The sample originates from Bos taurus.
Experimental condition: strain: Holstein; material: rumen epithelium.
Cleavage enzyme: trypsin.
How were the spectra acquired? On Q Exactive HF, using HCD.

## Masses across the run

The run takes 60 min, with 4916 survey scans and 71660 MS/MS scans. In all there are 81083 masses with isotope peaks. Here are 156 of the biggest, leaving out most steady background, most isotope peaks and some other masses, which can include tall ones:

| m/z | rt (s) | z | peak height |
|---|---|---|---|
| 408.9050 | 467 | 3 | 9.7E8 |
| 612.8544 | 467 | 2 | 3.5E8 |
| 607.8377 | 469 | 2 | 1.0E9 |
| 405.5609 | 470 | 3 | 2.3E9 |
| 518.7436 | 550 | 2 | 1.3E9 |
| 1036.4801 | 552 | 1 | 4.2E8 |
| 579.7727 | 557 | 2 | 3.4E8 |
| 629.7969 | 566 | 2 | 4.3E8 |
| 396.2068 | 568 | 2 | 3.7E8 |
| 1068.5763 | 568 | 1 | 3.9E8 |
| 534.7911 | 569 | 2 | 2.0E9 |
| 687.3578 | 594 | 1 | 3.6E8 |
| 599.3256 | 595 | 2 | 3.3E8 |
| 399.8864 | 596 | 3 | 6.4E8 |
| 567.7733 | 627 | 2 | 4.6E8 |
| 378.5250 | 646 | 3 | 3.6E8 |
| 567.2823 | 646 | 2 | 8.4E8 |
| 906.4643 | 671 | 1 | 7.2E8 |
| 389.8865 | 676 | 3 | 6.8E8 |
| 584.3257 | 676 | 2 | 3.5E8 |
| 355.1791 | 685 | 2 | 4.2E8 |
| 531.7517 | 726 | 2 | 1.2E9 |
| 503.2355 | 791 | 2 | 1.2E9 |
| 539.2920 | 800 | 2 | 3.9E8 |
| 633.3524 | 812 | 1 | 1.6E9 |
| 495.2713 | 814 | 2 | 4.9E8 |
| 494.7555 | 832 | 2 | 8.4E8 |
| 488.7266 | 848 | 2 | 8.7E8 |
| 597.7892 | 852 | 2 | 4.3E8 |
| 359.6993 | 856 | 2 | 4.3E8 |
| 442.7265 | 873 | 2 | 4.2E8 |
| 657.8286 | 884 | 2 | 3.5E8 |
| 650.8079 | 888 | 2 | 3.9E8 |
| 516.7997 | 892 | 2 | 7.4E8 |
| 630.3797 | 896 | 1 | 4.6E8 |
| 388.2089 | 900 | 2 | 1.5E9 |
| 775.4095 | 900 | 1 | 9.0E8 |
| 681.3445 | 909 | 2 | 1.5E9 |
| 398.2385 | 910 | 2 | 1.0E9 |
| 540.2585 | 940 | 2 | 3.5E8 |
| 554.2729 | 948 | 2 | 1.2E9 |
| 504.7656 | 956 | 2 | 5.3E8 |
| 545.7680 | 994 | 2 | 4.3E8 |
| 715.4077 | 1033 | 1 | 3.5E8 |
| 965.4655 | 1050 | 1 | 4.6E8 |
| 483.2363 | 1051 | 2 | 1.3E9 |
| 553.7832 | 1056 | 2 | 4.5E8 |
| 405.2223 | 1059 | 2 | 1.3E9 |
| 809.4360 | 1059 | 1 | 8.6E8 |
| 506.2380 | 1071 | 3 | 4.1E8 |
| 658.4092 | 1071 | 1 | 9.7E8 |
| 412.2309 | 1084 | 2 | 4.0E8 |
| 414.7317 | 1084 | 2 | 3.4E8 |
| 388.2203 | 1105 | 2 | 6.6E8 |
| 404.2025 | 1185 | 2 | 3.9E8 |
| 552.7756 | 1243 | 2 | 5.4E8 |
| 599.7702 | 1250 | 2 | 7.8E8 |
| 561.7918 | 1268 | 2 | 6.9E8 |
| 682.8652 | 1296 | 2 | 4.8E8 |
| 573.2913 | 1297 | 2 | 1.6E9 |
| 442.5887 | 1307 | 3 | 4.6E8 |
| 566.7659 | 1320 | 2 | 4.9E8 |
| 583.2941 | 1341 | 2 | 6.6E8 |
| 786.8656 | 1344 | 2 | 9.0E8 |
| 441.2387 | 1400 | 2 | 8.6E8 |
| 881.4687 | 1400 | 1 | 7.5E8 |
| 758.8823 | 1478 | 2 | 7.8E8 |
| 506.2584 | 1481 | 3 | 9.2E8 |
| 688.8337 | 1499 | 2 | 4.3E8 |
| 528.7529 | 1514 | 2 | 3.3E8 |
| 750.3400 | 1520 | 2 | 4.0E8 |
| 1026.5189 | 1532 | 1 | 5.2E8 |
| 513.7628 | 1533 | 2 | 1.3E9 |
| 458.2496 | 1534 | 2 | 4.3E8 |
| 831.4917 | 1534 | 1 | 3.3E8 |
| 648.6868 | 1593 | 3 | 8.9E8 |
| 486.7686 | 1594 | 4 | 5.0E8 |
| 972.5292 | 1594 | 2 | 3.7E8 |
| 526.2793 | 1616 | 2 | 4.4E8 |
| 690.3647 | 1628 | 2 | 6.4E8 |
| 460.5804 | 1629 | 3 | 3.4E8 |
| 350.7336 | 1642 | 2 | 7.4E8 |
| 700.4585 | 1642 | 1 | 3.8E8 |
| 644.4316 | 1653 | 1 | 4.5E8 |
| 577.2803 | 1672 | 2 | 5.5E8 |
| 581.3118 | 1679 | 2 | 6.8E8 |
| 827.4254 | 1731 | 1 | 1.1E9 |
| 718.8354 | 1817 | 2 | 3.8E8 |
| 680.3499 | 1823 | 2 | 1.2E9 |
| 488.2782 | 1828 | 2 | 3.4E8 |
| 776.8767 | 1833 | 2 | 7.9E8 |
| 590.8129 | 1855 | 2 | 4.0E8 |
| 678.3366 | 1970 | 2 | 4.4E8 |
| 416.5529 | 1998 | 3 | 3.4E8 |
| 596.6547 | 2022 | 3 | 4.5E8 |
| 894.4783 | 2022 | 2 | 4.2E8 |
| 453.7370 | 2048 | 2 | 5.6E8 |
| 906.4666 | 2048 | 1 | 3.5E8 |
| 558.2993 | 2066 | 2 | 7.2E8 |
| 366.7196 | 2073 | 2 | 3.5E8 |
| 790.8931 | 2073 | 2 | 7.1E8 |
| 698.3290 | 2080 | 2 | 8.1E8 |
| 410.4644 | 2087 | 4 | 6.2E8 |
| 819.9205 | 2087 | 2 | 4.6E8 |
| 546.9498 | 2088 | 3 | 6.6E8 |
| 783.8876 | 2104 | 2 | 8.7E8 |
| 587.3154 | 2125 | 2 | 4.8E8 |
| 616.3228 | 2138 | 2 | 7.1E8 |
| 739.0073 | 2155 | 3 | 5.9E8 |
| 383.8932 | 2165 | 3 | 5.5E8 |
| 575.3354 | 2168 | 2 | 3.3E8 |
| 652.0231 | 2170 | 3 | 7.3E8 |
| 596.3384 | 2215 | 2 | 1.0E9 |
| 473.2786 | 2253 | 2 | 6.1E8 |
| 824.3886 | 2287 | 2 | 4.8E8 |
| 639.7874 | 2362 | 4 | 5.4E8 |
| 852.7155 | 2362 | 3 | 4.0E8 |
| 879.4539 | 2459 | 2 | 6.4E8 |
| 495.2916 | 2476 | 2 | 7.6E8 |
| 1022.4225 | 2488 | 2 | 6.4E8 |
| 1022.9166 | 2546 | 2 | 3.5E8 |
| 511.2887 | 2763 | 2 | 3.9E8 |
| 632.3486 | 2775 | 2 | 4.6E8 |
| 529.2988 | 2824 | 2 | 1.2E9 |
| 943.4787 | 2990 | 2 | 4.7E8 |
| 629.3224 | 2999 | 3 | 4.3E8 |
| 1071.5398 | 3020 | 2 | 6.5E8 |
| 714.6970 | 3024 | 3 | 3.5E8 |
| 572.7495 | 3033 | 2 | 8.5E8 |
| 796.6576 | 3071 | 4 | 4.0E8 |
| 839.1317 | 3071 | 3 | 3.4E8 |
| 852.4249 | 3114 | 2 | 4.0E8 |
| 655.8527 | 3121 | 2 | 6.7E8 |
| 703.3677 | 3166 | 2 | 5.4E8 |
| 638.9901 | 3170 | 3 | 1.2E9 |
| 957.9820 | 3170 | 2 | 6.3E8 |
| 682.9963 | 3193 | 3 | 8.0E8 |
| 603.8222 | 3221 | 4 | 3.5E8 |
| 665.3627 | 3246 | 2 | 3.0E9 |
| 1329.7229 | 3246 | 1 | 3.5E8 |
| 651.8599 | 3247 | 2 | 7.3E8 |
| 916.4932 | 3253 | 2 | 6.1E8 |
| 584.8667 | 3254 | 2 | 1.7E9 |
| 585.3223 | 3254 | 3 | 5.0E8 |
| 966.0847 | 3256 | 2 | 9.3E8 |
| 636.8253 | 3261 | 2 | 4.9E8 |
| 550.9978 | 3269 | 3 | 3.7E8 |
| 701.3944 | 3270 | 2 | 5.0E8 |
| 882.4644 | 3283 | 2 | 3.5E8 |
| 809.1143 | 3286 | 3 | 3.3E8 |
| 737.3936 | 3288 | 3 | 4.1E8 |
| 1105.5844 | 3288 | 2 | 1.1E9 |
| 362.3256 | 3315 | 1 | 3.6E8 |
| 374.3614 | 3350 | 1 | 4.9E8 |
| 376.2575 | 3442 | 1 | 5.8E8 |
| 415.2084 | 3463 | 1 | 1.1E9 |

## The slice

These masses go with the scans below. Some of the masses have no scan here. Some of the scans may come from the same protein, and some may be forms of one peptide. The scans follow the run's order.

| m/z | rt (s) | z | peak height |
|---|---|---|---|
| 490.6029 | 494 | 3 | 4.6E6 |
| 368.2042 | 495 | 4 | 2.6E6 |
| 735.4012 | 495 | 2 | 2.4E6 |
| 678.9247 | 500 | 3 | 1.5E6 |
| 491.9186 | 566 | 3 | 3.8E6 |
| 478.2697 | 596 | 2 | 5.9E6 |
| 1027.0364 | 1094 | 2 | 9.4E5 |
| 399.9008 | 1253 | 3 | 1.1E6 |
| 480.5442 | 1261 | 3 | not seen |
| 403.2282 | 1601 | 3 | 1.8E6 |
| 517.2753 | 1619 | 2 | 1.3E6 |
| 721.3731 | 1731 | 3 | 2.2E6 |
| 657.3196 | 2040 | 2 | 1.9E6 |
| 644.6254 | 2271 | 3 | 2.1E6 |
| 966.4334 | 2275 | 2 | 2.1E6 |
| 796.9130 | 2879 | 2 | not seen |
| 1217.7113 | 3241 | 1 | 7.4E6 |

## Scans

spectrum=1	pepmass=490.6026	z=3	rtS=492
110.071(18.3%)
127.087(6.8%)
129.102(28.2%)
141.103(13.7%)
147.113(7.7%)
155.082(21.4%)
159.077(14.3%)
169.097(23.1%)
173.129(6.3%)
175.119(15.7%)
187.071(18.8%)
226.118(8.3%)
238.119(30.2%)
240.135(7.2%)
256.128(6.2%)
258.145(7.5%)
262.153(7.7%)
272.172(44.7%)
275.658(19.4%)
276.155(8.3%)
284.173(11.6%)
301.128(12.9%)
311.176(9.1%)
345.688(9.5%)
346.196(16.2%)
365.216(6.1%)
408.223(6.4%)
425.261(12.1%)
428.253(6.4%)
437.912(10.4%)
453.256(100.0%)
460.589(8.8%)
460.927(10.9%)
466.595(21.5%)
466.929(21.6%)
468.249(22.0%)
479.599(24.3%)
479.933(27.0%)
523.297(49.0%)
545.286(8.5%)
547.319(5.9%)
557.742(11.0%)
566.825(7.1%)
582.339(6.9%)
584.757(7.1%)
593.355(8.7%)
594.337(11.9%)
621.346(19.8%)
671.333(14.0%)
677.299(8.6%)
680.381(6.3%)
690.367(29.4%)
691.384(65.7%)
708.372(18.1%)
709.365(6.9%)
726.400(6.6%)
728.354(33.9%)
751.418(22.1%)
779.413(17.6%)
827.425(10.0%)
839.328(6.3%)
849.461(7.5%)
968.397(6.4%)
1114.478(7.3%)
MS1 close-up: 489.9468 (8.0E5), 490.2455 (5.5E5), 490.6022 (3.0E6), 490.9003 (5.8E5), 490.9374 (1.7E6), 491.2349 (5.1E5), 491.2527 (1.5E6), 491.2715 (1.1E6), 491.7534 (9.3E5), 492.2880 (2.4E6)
Candidate sequences: {"RGAPAPASAPAPAAHK": 0.99}
Source protein: H1.10 linker histone (H1-10, F1MMU4)
Fragment annotation:
mz,ion
453.256,b5
691.384,y7
523.297,y5
238.119,internal PAS-H2O
690.367,b8-H2O
129.102,y1-H2O
751.418,a9
621.346,b7
275.658,b6++
110.071,Imm-H
708.372,b8
779.413,b9
346.196,y7++
425.261,a5
594.337,y6
284.173,y2
345.688,b8-H2O++
311.176,b7++
545.286,internal PAPAAH
226.118,internal GAP
262.153,y5++
147.113,y1
849.461,y9
240.135,internal APA
408.223,internal PAPAA
680.381,a8
256.128,internal PAS

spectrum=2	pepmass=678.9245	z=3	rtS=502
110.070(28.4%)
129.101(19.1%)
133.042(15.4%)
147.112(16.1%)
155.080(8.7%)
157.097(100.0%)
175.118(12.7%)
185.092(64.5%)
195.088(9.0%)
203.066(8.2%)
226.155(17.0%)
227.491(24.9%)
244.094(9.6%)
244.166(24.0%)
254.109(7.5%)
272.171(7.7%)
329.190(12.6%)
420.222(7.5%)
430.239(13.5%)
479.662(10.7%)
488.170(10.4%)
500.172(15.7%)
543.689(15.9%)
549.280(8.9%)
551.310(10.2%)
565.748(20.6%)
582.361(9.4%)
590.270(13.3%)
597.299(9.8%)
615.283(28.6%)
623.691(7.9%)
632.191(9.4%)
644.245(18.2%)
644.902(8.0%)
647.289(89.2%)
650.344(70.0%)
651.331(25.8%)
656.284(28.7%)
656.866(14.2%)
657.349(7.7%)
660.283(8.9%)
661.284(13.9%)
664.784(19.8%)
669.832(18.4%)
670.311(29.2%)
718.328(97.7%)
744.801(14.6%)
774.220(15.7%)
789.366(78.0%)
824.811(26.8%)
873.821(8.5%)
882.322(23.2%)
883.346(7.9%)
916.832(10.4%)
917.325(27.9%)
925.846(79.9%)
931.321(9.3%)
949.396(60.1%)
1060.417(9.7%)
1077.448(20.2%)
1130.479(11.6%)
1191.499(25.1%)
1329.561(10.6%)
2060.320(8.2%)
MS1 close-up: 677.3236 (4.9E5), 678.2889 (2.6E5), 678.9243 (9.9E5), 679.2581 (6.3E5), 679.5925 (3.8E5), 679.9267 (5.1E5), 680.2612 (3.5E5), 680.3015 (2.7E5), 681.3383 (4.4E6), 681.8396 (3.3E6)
Candidate sequences: {"SPSDC[Carbamidomethyl]C[Carbamidomethyl]HNQC[Carbamidomethyl]AAGC[Carbamidomethyl]TGPR": 0.99}
Source protein: Receptor protein-tyrosine kinase (EGFR, A0A3Q1MHB0)
Fragment annotation:
mz,ion
157.097,a2
718.328,y7
647.289,y6
925.846,y16++
789.366,y8
185.092,b2
949.396,y9
110.070,Imm-H
917.325,y16-NH3++
824.811,y14++
1191.499,y11
882.322,y15++
1077.448,y10
664.784,y12++
543.689,b9++
133.042,Imm-C(cam)
744.801,y13++
430.239,y4
590.270,y5
175.118,y1
329.190,y3
479.662,b8++
916.832,y16-H2O++
1060.417,y10-NH3
155.080,internal GP
873.821,y15-NH3++
203.066,internal SD
272.171,y2
254.109,b3-H2O

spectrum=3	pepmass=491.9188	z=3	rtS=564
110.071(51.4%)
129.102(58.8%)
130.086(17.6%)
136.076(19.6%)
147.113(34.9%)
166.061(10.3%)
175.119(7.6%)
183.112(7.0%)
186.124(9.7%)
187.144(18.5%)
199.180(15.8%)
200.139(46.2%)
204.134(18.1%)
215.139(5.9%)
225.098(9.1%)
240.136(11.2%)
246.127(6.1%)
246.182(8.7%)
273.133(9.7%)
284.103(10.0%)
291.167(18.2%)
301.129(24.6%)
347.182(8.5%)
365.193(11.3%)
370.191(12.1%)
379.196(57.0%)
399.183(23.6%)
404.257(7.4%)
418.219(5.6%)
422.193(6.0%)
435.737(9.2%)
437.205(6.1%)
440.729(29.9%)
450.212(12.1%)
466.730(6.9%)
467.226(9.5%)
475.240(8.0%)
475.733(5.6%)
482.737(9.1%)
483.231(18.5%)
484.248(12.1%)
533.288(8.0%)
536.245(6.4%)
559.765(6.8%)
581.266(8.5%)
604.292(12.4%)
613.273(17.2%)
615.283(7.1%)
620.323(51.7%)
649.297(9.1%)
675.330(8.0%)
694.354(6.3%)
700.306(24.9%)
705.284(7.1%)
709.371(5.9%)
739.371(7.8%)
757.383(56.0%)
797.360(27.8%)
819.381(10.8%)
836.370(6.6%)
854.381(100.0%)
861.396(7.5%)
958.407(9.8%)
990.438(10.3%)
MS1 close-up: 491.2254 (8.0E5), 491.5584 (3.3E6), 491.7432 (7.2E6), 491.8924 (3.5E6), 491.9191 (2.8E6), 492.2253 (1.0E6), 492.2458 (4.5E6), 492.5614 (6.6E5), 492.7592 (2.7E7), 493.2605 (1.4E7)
Candidate sequences: {"IIEKEDAAAEQEK": 0.90}
Source protein: Craniofacial development protein 2 (CFDP2, O02751)
Fragment annotation:
mz,ion
129.102,y1-H2O
147.113,y1
130.086,y1-NH3
199.180,a2
604.292,y5
990.438,y9
435.737,b8++
675.330,y6
861.396,y8
615.283,y11-H2O++
559.765,y10++
422.193,y8-H2O++

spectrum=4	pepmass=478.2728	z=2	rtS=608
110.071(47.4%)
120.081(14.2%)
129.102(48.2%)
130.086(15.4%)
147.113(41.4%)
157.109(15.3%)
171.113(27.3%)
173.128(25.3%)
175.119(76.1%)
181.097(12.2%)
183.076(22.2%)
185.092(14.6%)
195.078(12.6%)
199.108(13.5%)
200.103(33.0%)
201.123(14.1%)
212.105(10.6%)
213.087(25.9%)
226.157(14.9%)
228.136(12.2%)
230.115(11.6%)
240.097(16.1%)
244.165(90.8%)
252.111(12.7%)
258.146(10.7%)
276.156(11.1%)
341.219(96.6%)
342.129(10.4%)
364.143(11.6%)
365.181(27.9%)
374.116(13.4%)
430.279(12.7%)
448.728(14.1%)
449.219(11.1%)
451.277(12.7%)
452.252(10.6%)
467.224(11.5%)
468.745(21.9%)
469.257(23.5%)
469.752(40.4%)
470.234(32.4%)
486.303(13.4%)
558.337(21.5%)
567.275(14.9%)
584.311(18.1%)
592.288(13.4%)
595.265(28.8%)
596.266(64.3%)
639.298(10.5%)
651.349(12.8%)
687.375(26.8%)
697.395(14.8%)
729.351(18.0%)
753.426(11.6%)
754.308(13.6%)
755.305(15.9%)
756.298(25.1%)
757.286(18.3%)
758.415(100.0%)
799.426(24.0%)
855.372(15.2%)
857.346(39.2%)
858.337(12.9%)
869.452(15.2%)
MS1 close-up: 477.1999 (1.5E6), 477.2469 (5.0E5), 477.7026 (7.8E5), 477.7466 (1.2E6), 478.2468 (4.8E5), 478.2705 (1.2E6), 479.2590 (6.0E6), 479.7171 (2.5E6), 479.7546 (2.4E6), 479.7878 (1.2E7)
Candidate sequences: {"RPSEPTLR": 0.90}
Source protein: NADH dehydrogenase [ubiquinone] 1 beta subcomplex subunit 11, mitochondrial (NDUFB11, Q8HXG5)
Fragment annotation:
mz,ion
175.119,y1
469.752,precursor-NH3++
470.234,b4
799.426,y7
469.257,precursor-H2O++
157.109,y1-H2O
486.303,y4
Further peaks fit a co-eluting peptide: AQAEQAALR [z=2] - b2 200.103, y4 430.279, y5 558.337, y6 687.375, y7 758.415

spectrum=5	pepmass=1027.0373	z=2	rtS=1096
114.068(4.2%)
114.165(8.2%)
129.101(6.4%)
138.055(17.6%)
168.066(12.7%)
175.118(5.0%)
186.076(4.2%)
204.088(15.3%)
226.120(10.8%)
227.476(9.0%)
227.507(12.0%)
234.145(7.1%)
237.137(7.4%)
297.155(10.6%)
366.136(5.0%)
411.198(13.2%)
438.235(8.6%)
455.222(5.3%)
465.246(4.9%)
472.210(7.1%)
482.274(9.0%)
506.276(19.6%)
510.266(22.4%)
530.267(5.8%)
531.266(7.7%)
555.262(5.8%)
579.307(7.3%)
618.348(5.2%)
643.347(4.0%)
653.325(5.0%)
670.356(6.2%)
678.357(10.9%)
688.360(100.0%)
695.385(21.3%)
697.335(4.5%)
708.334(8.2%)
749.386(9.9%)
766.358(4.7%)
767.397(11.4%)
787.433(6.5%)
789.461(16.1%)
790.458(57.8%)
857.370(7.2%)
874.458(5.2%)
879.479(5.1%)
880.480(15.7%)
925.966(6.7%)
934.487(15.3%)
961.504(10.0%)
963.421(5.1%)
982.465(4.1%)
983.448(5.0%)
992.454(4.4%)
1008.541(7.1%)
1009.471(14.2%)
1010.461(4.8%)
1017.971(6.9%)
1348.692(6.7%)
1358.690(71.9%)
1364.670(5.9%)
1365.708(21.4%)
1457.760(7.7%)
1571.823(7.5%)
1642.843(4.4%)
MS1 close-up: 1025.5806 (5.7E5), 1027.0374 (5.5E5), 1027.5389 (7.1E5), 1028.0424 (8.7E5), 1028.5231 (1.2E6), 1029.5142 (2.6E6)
Candidate sequences: {"GKPQANVPSNVSSVPGGSGVSK": 0.99}
Source protein: a variant or close relative of Craniofacial development protein 2 (CFDP2, O02751)
Fragment annotation:
mz,ion
688.360,y8
1358.690,y15
510.266,internal PQANV
1365.708,b14
695.385,b7
934.487,y20++
411.198,internal PQAN
678.357,b7-NH3
226.120,internal PQ
297.155,internal PQA
961.504,y11
482.274,b5
1457.760,y16
1571.823,y17
234.145,y2
1348.692,b14-NH3
925.966,y20-NH3++
787.433,y9
129.101,y1-H2O
670.356,y8-H2O
455.222,internal PGGSGV
874.458,y10
879.479,b9
465.246,b5-NH3
1642.843,y18

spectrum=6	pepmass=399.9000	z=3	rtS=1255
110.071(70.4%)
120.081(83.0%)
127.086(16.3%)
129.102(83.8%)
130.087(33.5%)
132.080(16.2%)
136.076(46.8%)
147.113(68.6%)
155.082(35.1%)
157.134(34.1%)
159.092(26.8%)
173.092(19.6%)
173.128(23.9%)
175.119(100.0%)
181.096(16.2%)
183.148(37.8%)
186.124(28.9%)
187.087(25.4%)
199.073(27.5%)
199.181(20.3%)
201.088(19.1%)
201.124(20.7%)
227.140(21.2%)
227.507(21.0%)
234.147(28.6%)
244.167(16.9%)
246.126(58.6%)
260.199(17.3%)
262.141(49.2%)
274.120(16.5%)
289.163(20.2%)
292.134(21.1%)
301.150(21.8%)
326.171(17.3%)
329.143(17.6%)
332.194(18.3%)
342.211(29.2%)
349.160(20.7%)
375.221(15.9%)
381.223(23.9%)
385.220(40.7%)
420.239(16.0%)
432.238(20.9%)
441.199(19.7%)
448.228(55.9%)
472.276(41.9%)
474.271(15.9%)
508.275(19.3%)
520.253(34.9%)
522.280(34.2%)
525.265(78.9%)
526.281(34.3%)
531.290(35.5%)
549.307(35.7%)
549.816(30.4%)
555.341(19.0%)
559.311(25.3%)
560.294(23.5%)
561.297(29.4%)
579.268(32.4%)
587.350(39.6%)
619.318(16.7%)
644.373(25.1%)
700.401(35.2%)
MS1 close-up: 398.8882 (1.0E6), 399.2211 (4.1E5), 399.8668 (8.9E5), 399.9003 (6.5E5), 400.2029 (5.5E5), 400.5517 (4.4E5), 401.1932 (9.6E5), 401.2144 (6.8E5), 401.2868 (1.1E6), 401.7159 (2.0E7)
Candidate sequences: {"NKVPSLSPIDK": 0.90}
Source protein: Myosin IB (MYO1B, A0ABI0NT79)
Fragment annotation:
mz,ion
129.102,y1-H2O
147.113,y1
262.141,y2
472.276,y4
130.087,y1-NH3
342.211,b3
559.311,y5
375.221,y3
Further peaks fit a co-eluting peptide: RLDHLQWAR [z=3] - y1 175.119, b3 385.220, y3 432.238, b4 522.280, y4 560.294

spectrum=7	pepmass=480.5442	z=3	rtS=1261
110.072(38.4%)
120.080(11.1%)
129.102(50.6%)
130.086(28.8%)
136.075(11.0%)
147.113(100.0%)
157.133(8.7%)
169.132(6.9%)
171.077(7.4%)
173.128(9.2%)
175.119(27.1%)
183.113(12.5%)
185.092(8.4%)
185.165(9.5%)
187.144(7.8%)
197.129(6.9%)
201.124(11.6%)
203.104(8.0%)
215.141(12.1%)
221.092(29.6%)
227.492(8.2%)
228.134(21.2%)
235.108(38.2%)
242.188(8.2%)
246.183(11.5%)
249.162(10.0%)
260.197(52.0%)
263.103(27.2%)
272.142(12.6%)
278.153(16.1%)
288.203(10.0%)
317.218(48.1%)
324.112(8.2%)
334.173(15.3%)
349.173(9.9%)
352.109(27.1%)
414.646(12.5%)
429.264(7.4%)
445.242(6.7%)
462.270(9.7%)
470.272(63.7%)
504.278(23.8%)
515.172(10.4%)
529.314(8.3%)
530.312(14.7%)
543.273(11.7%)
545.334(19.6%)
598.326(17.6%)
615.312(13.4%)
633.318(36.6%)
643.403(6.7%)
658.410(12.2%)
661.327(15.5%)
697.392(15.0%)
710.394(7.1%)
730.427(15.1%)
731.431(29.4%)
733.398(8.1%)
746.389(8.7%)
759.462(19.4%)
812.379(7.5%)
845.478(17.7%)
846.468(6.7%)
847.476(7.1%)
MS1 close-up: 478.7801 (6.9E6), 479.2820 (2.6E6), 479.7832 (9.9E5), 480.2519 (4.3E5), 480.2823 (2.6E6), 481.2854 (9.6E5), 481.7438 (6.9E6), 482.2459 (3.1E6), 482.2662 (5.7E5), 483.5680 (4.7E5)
Candidate sequences: {"C[Pyro-carbamidomethyl]AHYIDGPHC[Carbamidomethyl]VK": 0.70, "another sequence or form": 0.30}
Source protein: Receptor protein-tyrosine kinase (EGFR, A0A3Q1MHB0), if the peptide is right
Fragment annotation:
mz,ion
147.113,y1
129.102,y1-H2O
110.072,Imm-H
130.086,y1-NH3
352.109,b3
272.142,y4++
543.273,y4
246.183,y2
136.075,Imm-Y
515.172,b4
349.173,y6++
324.112,a3
812.379,y7

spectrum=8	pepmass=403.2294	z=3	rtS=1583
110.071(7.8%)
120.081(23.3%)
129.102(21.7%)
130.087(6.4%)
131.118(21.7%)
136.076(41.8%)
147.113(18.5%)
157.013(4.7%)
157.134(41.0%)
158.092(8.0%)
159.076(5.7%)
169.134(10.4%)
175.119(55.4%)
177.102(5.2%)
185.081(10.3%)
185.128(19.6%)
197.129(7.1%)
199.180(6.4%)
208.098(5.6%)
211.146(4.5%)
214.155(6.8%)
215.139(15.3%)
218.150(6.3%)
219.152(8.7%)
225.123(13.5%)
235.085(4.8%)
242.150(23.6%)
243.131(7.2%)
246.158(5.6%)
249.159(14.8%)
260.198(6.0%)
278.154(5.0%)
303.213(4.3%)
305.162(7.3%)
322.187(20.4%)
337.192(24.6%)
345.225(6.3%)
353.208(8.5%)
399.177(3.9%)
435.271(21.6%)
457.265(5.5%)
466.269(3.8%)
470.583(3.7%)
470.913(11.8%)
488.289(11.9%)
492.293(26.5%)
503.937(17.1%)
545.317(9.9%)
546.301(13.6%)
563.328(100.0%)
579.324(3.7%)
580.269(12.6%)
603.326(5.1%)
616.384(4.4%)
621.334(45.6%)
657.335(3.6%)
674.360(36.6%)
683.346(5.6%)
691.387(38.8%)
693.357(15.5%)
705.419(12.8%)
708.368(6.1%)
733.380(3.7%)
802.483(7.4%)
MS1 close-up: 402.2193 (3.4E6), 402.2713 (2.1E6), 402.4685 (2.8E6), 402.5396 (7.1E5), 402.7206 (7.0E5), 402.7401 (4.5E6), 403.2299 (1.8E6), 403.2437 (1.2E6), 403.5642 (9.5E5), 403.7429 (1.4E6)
Candidate sequences: {"YLESVKPLMK": 0.90}
Source protein: Carnitine O-palmitoyltransferase 1, muscle isoform (CPT1A, A0A3Q1M507)
Fragment annotation:
mz,ion
136.076,Imm-Y
129.102,y1-H2O
147.113,y1
249.159,a2
488.289,y4
802.483,y7
130.087,y1-NH3
457.265,y8-H2O++
278.154,y2
616.384,y5
466.269,y8++

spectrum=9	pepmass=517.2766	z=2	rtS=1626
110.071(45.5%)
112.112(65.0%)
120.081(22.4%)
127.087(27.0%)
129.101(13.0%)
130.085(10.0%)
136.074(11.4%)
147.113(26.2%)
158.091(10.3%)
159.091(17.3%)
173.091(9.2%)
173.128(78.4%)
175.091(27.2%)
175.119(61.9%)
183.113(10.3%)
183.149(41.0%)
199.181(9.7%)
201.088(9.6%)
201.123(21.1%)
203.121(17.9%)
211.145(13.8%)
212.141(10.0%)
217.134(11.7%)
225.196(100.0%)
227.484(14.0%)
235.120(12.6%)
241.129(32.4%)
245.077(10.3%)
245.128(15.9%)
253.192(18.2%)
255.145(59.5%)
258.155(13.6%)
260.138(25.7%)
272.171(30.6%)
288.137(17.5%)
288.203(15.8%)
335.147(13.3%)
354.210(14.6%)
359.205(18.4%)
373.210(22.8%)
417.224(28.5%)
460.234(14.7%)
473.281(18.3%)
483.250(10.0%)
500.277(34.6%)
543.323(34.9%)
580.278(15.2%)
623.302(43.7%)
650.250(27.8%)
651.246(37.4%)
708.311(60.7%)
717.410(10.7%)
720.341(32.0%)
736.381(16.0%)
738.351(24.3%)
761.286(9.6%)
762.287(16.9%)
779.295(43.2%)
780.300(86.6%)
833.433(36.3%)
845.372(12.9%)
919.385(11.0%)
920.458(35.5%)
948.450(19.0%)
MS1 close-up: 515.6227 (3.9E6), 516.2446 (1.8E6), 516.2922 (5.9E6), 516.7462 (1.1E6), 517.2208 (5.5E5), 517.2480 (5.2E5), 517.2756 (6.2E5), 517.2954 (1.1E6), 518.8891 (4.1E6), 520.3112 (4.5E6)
Candidate sequences: {"SLPIYSPEK": 0.90}
Source protein: Myosin IB (MYO1B, A0ABI0NT79)
Fragment annotation:
mz,ion
173.128,a2
623.302,y5
833.433,y7
417.224,y7++
147.113,y1
373.210,y3
201.123,b2
736.381,y6
460.234,y4
129.101,y1-H2O
136.074,Imm-Y
183.113,b2-H2O
130.085,y1-NH3

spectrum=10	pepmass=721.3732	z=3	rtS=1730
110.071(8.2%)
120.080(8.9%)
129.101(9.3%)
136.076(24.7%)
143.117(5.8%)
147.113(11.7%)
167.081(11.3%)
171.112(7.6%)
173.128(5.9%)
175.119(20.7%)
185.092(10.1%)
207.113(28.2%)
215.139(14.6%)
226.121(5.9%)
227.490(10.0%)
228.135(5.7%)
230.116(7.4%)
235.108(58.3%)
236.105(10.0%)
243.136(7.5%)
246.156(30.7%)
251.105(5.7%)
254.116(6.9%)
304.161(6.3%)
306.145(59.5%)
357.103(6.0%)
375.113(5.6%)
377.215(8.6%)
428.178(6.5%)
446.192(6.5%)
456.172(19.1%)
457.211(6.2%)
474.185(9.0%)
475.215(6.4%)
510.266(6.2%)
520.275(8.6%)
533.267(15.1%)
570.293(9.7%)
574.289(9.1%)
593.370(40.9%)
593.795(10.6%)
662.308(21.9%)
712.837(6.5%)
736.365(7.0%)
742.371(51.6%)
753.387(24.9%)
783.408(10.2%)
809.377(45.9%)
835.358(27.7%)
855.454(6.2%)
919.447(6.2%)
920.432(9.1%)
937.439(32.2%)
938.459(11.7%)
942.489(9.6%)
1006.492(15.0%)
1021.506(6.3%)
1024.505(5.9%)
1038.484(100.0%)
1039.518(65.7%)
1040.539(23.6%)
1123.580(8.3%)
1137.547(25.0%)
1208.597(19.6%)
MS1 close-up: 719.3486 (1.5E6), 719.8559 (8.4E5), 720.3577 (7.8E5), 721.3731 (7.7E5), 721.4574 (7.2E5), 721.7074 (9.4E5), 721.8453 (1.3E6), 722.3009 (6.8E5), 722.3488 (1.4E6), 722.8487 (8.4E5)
Candidate sequences: {"DKPQANVPSSVPSLPAGSGPEK": 0.90}
Source protein: Craniofacial development protein 2 (CFDP2, O02751)
Fragment annotation:
mz,ion
742.371,y8
753.387,b7
1208.597,y13-NH3
1006.492,b10-H2O
147.113,y1
942.489,y10
129.101,y1-H2O
920.432,b9-NH3
574.289,y6
520.275,y11++
1123.580,b11
736.365,b7-NH3
855.454,y9
919.447,b9-H2O
1024.505,b10
226.121,b2-H2O
Further peaks fit a co-eluting peptide: YAAVTQFEATDAR [z=2] - y1 175.119, b2 235.108, y2 246.156, b3 306.145, y5 533.267, y6 662.308, y7 809.377, y8 937.439, y9 1038.484, y10 1137.547

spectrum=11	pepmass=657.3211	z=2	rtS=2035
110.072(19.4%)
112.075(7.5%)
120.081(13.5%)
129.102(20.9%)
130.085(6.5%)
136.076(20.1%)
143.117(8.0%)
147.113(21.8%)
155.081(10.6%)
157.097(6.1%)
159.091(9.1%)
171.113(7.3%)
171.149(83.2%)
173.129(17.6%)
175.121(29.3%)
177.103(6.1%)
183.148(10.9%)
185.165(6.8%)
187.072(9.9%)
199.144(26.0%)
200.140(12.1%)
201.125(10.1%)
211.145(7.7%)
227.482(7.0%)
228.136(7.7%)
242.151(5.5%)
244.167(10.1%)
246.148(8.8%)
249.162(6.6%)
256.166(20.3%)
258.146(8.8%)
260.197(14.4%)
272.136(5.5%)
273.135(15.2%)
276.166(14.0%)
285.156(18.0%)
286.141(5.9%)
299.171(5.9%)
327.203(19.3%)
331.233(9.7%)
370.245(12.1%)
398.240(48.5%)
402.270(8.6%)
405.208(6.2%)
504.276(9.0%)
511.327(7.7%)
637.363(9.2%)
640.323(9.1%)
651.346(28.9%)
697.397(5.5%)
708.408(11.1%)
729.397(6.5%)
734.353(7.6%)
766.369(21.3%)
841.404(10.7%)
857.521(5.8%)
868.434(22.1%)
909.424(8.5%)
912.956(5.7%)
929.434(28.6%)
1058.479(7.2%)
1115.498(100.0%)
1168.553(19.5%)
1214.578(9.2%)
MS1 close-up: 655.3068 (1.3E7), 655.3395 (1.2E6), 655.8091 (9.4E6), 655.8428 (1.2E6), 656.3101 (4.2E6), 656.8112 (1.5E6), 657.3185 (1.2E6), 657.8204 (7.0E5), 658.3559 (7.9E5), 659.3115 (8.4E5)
Candidate sequences: {"VVGEYDFVETR": 0.99}
Source protein: Aminopeptidase (NPEPPS, E1BP91)
Fragment annotation:
mz,ion
1115.498,y9
171.149,a2
175.121,y1
651.346,y5
929.434,y7
199.144,b2
766.369,y6
129.102,internal VG-CO
256.166,b3
136.076,Imm-Y
276.166,y2
120.081,Imm-F
187.072,internal GE
1214.578,y10
504.276,y4
909.424,b8
1058.479,y8
405.208,y3
157.097,internal VG
286.141,internal VGE

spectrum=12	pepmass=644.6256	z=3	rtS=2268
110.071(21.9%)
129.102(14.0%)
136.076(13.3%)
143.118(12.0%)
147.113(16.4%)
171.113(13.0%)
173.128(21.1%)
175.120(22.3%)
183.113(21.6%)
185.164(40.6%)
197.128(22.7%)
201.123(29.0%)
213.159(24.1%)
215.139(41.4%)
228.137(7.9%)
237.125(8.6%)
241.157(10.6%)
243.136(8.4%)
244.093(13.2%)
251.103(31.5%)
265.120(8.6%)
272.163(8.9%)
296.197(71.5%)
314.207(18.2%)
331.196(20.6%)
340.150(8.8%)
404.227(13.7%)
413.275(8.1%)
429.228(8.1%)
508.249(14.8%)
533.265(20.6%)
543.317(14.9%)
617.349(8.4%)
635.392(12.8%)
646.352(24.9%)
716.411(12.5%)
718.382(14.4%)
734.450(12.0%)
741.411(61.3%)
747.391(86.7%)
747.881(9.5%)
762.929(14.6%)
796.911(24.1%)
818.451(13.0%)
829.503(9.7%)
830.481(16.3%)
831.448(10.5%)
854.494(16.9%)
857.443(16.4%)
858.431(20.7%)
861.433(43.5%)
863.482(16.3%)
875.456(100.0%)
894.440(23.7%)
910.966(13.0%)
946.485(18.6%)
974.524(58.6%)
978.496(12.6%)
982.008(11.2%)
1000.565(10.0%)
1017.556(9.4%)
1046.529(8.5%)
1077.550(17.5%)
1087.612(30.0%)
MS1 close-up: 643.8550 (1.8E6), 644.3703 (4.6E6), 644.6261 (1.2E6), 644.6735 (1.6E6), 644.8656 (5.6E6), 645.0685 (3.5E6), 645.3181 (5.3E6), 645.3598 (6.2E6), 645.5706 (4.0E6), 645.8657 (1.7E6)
Candidate sequences: {"EAHGLPIMESNC[Carbamidomethyl]FDPSK": 0.90}
Source protein: NADH dehydrogenase [ubiquinone] 1 beta subcomplex subunit 11, mitochondrial (NDUFB11, Q8HXG5)
Fragment annotation:
mz,ion
110.071,Imm-H
331.196,y3
533.265,b10++
147.113,y1
508.249,b5
718.382,b7
129.102,y1-H2O

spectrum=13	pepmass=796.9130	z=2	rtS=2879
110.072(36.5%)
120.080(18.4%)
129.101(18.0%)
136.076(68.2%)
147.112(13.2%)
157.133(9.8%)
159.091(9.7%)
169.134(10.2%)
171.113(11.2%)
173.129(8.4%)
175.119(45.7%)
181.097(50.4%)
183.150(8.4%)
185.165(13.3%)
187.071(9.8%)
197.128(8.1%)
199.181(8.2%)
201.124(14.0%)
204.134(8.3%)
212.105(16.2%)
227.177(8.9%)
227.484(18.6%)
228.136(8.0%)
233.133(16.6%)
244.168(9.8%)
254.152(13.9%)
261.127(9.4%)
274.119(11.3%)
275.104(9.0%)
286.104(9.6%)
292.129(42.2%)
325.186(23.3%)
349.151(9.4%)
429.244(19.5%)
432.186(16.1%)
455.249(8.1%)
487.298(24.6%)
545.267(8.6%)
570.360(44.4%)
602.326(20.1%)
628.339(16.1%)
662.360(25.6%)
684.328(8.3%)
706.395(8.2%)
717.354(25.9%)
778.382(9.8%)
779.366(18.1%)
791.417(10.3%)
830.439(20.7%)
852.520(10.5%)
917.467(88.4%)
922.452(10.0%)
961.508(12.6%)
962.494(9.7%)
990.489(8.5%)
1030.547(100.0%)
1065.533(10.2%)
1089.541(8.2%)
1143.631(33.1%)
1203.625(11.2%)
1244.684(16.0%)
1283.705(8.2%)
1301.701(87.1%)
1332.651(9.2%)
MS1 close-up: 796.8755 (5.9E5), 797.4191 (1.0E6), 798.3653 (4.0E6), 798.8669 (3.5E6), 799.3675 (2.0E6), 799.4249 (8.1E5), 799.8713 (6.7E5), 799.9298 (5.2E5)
Candidate sequences: {"YQGTILSIDDALQR": 0.99}
Source protein: Desmoglein-1 (DSG1, Q03763)
Fragment annotation:
mz,ion
1030.547,y9
917.467,y8
1301.701,y12
136.076,Imm-Y
175.119,y1
292.129,b2
1143.631,y10
717.354,y6
487.298,y4
830.439,y7
602.326,y5
432.186,b4-H2O
1244.684,y11
201.124,internal LS
274.119,b2-H2O
187.071,internal DA
349.151,b3
275.104,b2-NH3
227.177,internal IL
545.267,b5-H2O
173.129,internal LS-CO
199.181,internal IL-CO
1283.705,y12-H2O

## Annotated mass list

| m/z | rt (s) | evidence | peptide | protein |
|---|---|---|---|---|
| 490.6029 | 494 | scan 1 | RGAPAPASAPAPAAHK | H1-10 |
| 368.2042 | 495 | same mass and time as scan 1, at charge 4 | RGAPAPASAPAPAAHK | H1-10 |
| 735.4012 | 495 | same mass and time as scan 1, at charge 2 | RGAPAPASAPAPAAHK | H1-10 |
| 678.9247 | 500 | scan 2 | SPSDC[Carbamidomethyl]C[Carbamidomethyl]HNQC[Carbamidomethyl]AAGC[Carbamidomethyl]TGPR | EGFR |
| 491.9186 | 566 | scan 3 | IIEKEDAAAEQEK | CFDP2 |
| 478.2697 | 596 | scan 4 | RPSEPTLR | NDUFB11 |
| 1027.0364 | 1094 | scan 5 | GKPQANVPSNVSSVPGGSGVSK | a variant or close relative of CFDP2 |
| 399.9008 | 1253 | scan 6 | NKVPSLSPIDK | MYO1B |
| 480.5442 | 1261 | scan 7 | C[Pyro-carbamidomethyl]AHYIDGPHC[Carbamidomethyl]VK (uncertain) | EGFR, if the peptide is right |
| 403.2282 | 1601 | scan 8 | YLESVKPLMK | CPT1A |
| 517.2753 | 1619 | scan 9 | SLPIYSPEK | MYO1B |
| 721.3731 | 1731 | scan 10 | DKPQANVPSSVPSLPAGSGPEK | CFDP2 |
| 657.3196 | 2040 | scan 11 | VVGEYDFVETR | NPEPPS |
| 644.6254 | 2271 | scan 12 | EAHGLPIMESNC[Carbamidomethyl]FDPSK | NDUFB11 |
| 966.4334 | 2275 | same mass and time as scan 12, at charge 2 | EAHGLPIMESNC[Carbamidomethyl]FDPSK | NDUFB11 |
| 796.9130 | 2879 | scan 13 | YQGTILSIDDALQR | DSG1 |
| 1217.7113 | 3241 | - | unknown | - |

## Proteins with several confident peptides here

- Scans 3, 5 and 10: 3 peptides of Craniofacial development protein 2 (CFDP2, O02751) or of its close relatives.
- Scans 4 and 12: 2 peptides of NADH dehydrogenase [ubiquinone] 1 beta subcomplex subunit 11, mitochondrial (NDUFB11, Q8HXG5). These scans cover residues 47-54 and 130-146 of its 154 residues.
- Scans 6 and 9: 2 peptides of Myosin IB (MYO1B, A0ABI0NT79). These scans cover residues 131-139 and 900-910 of its 1149 residues.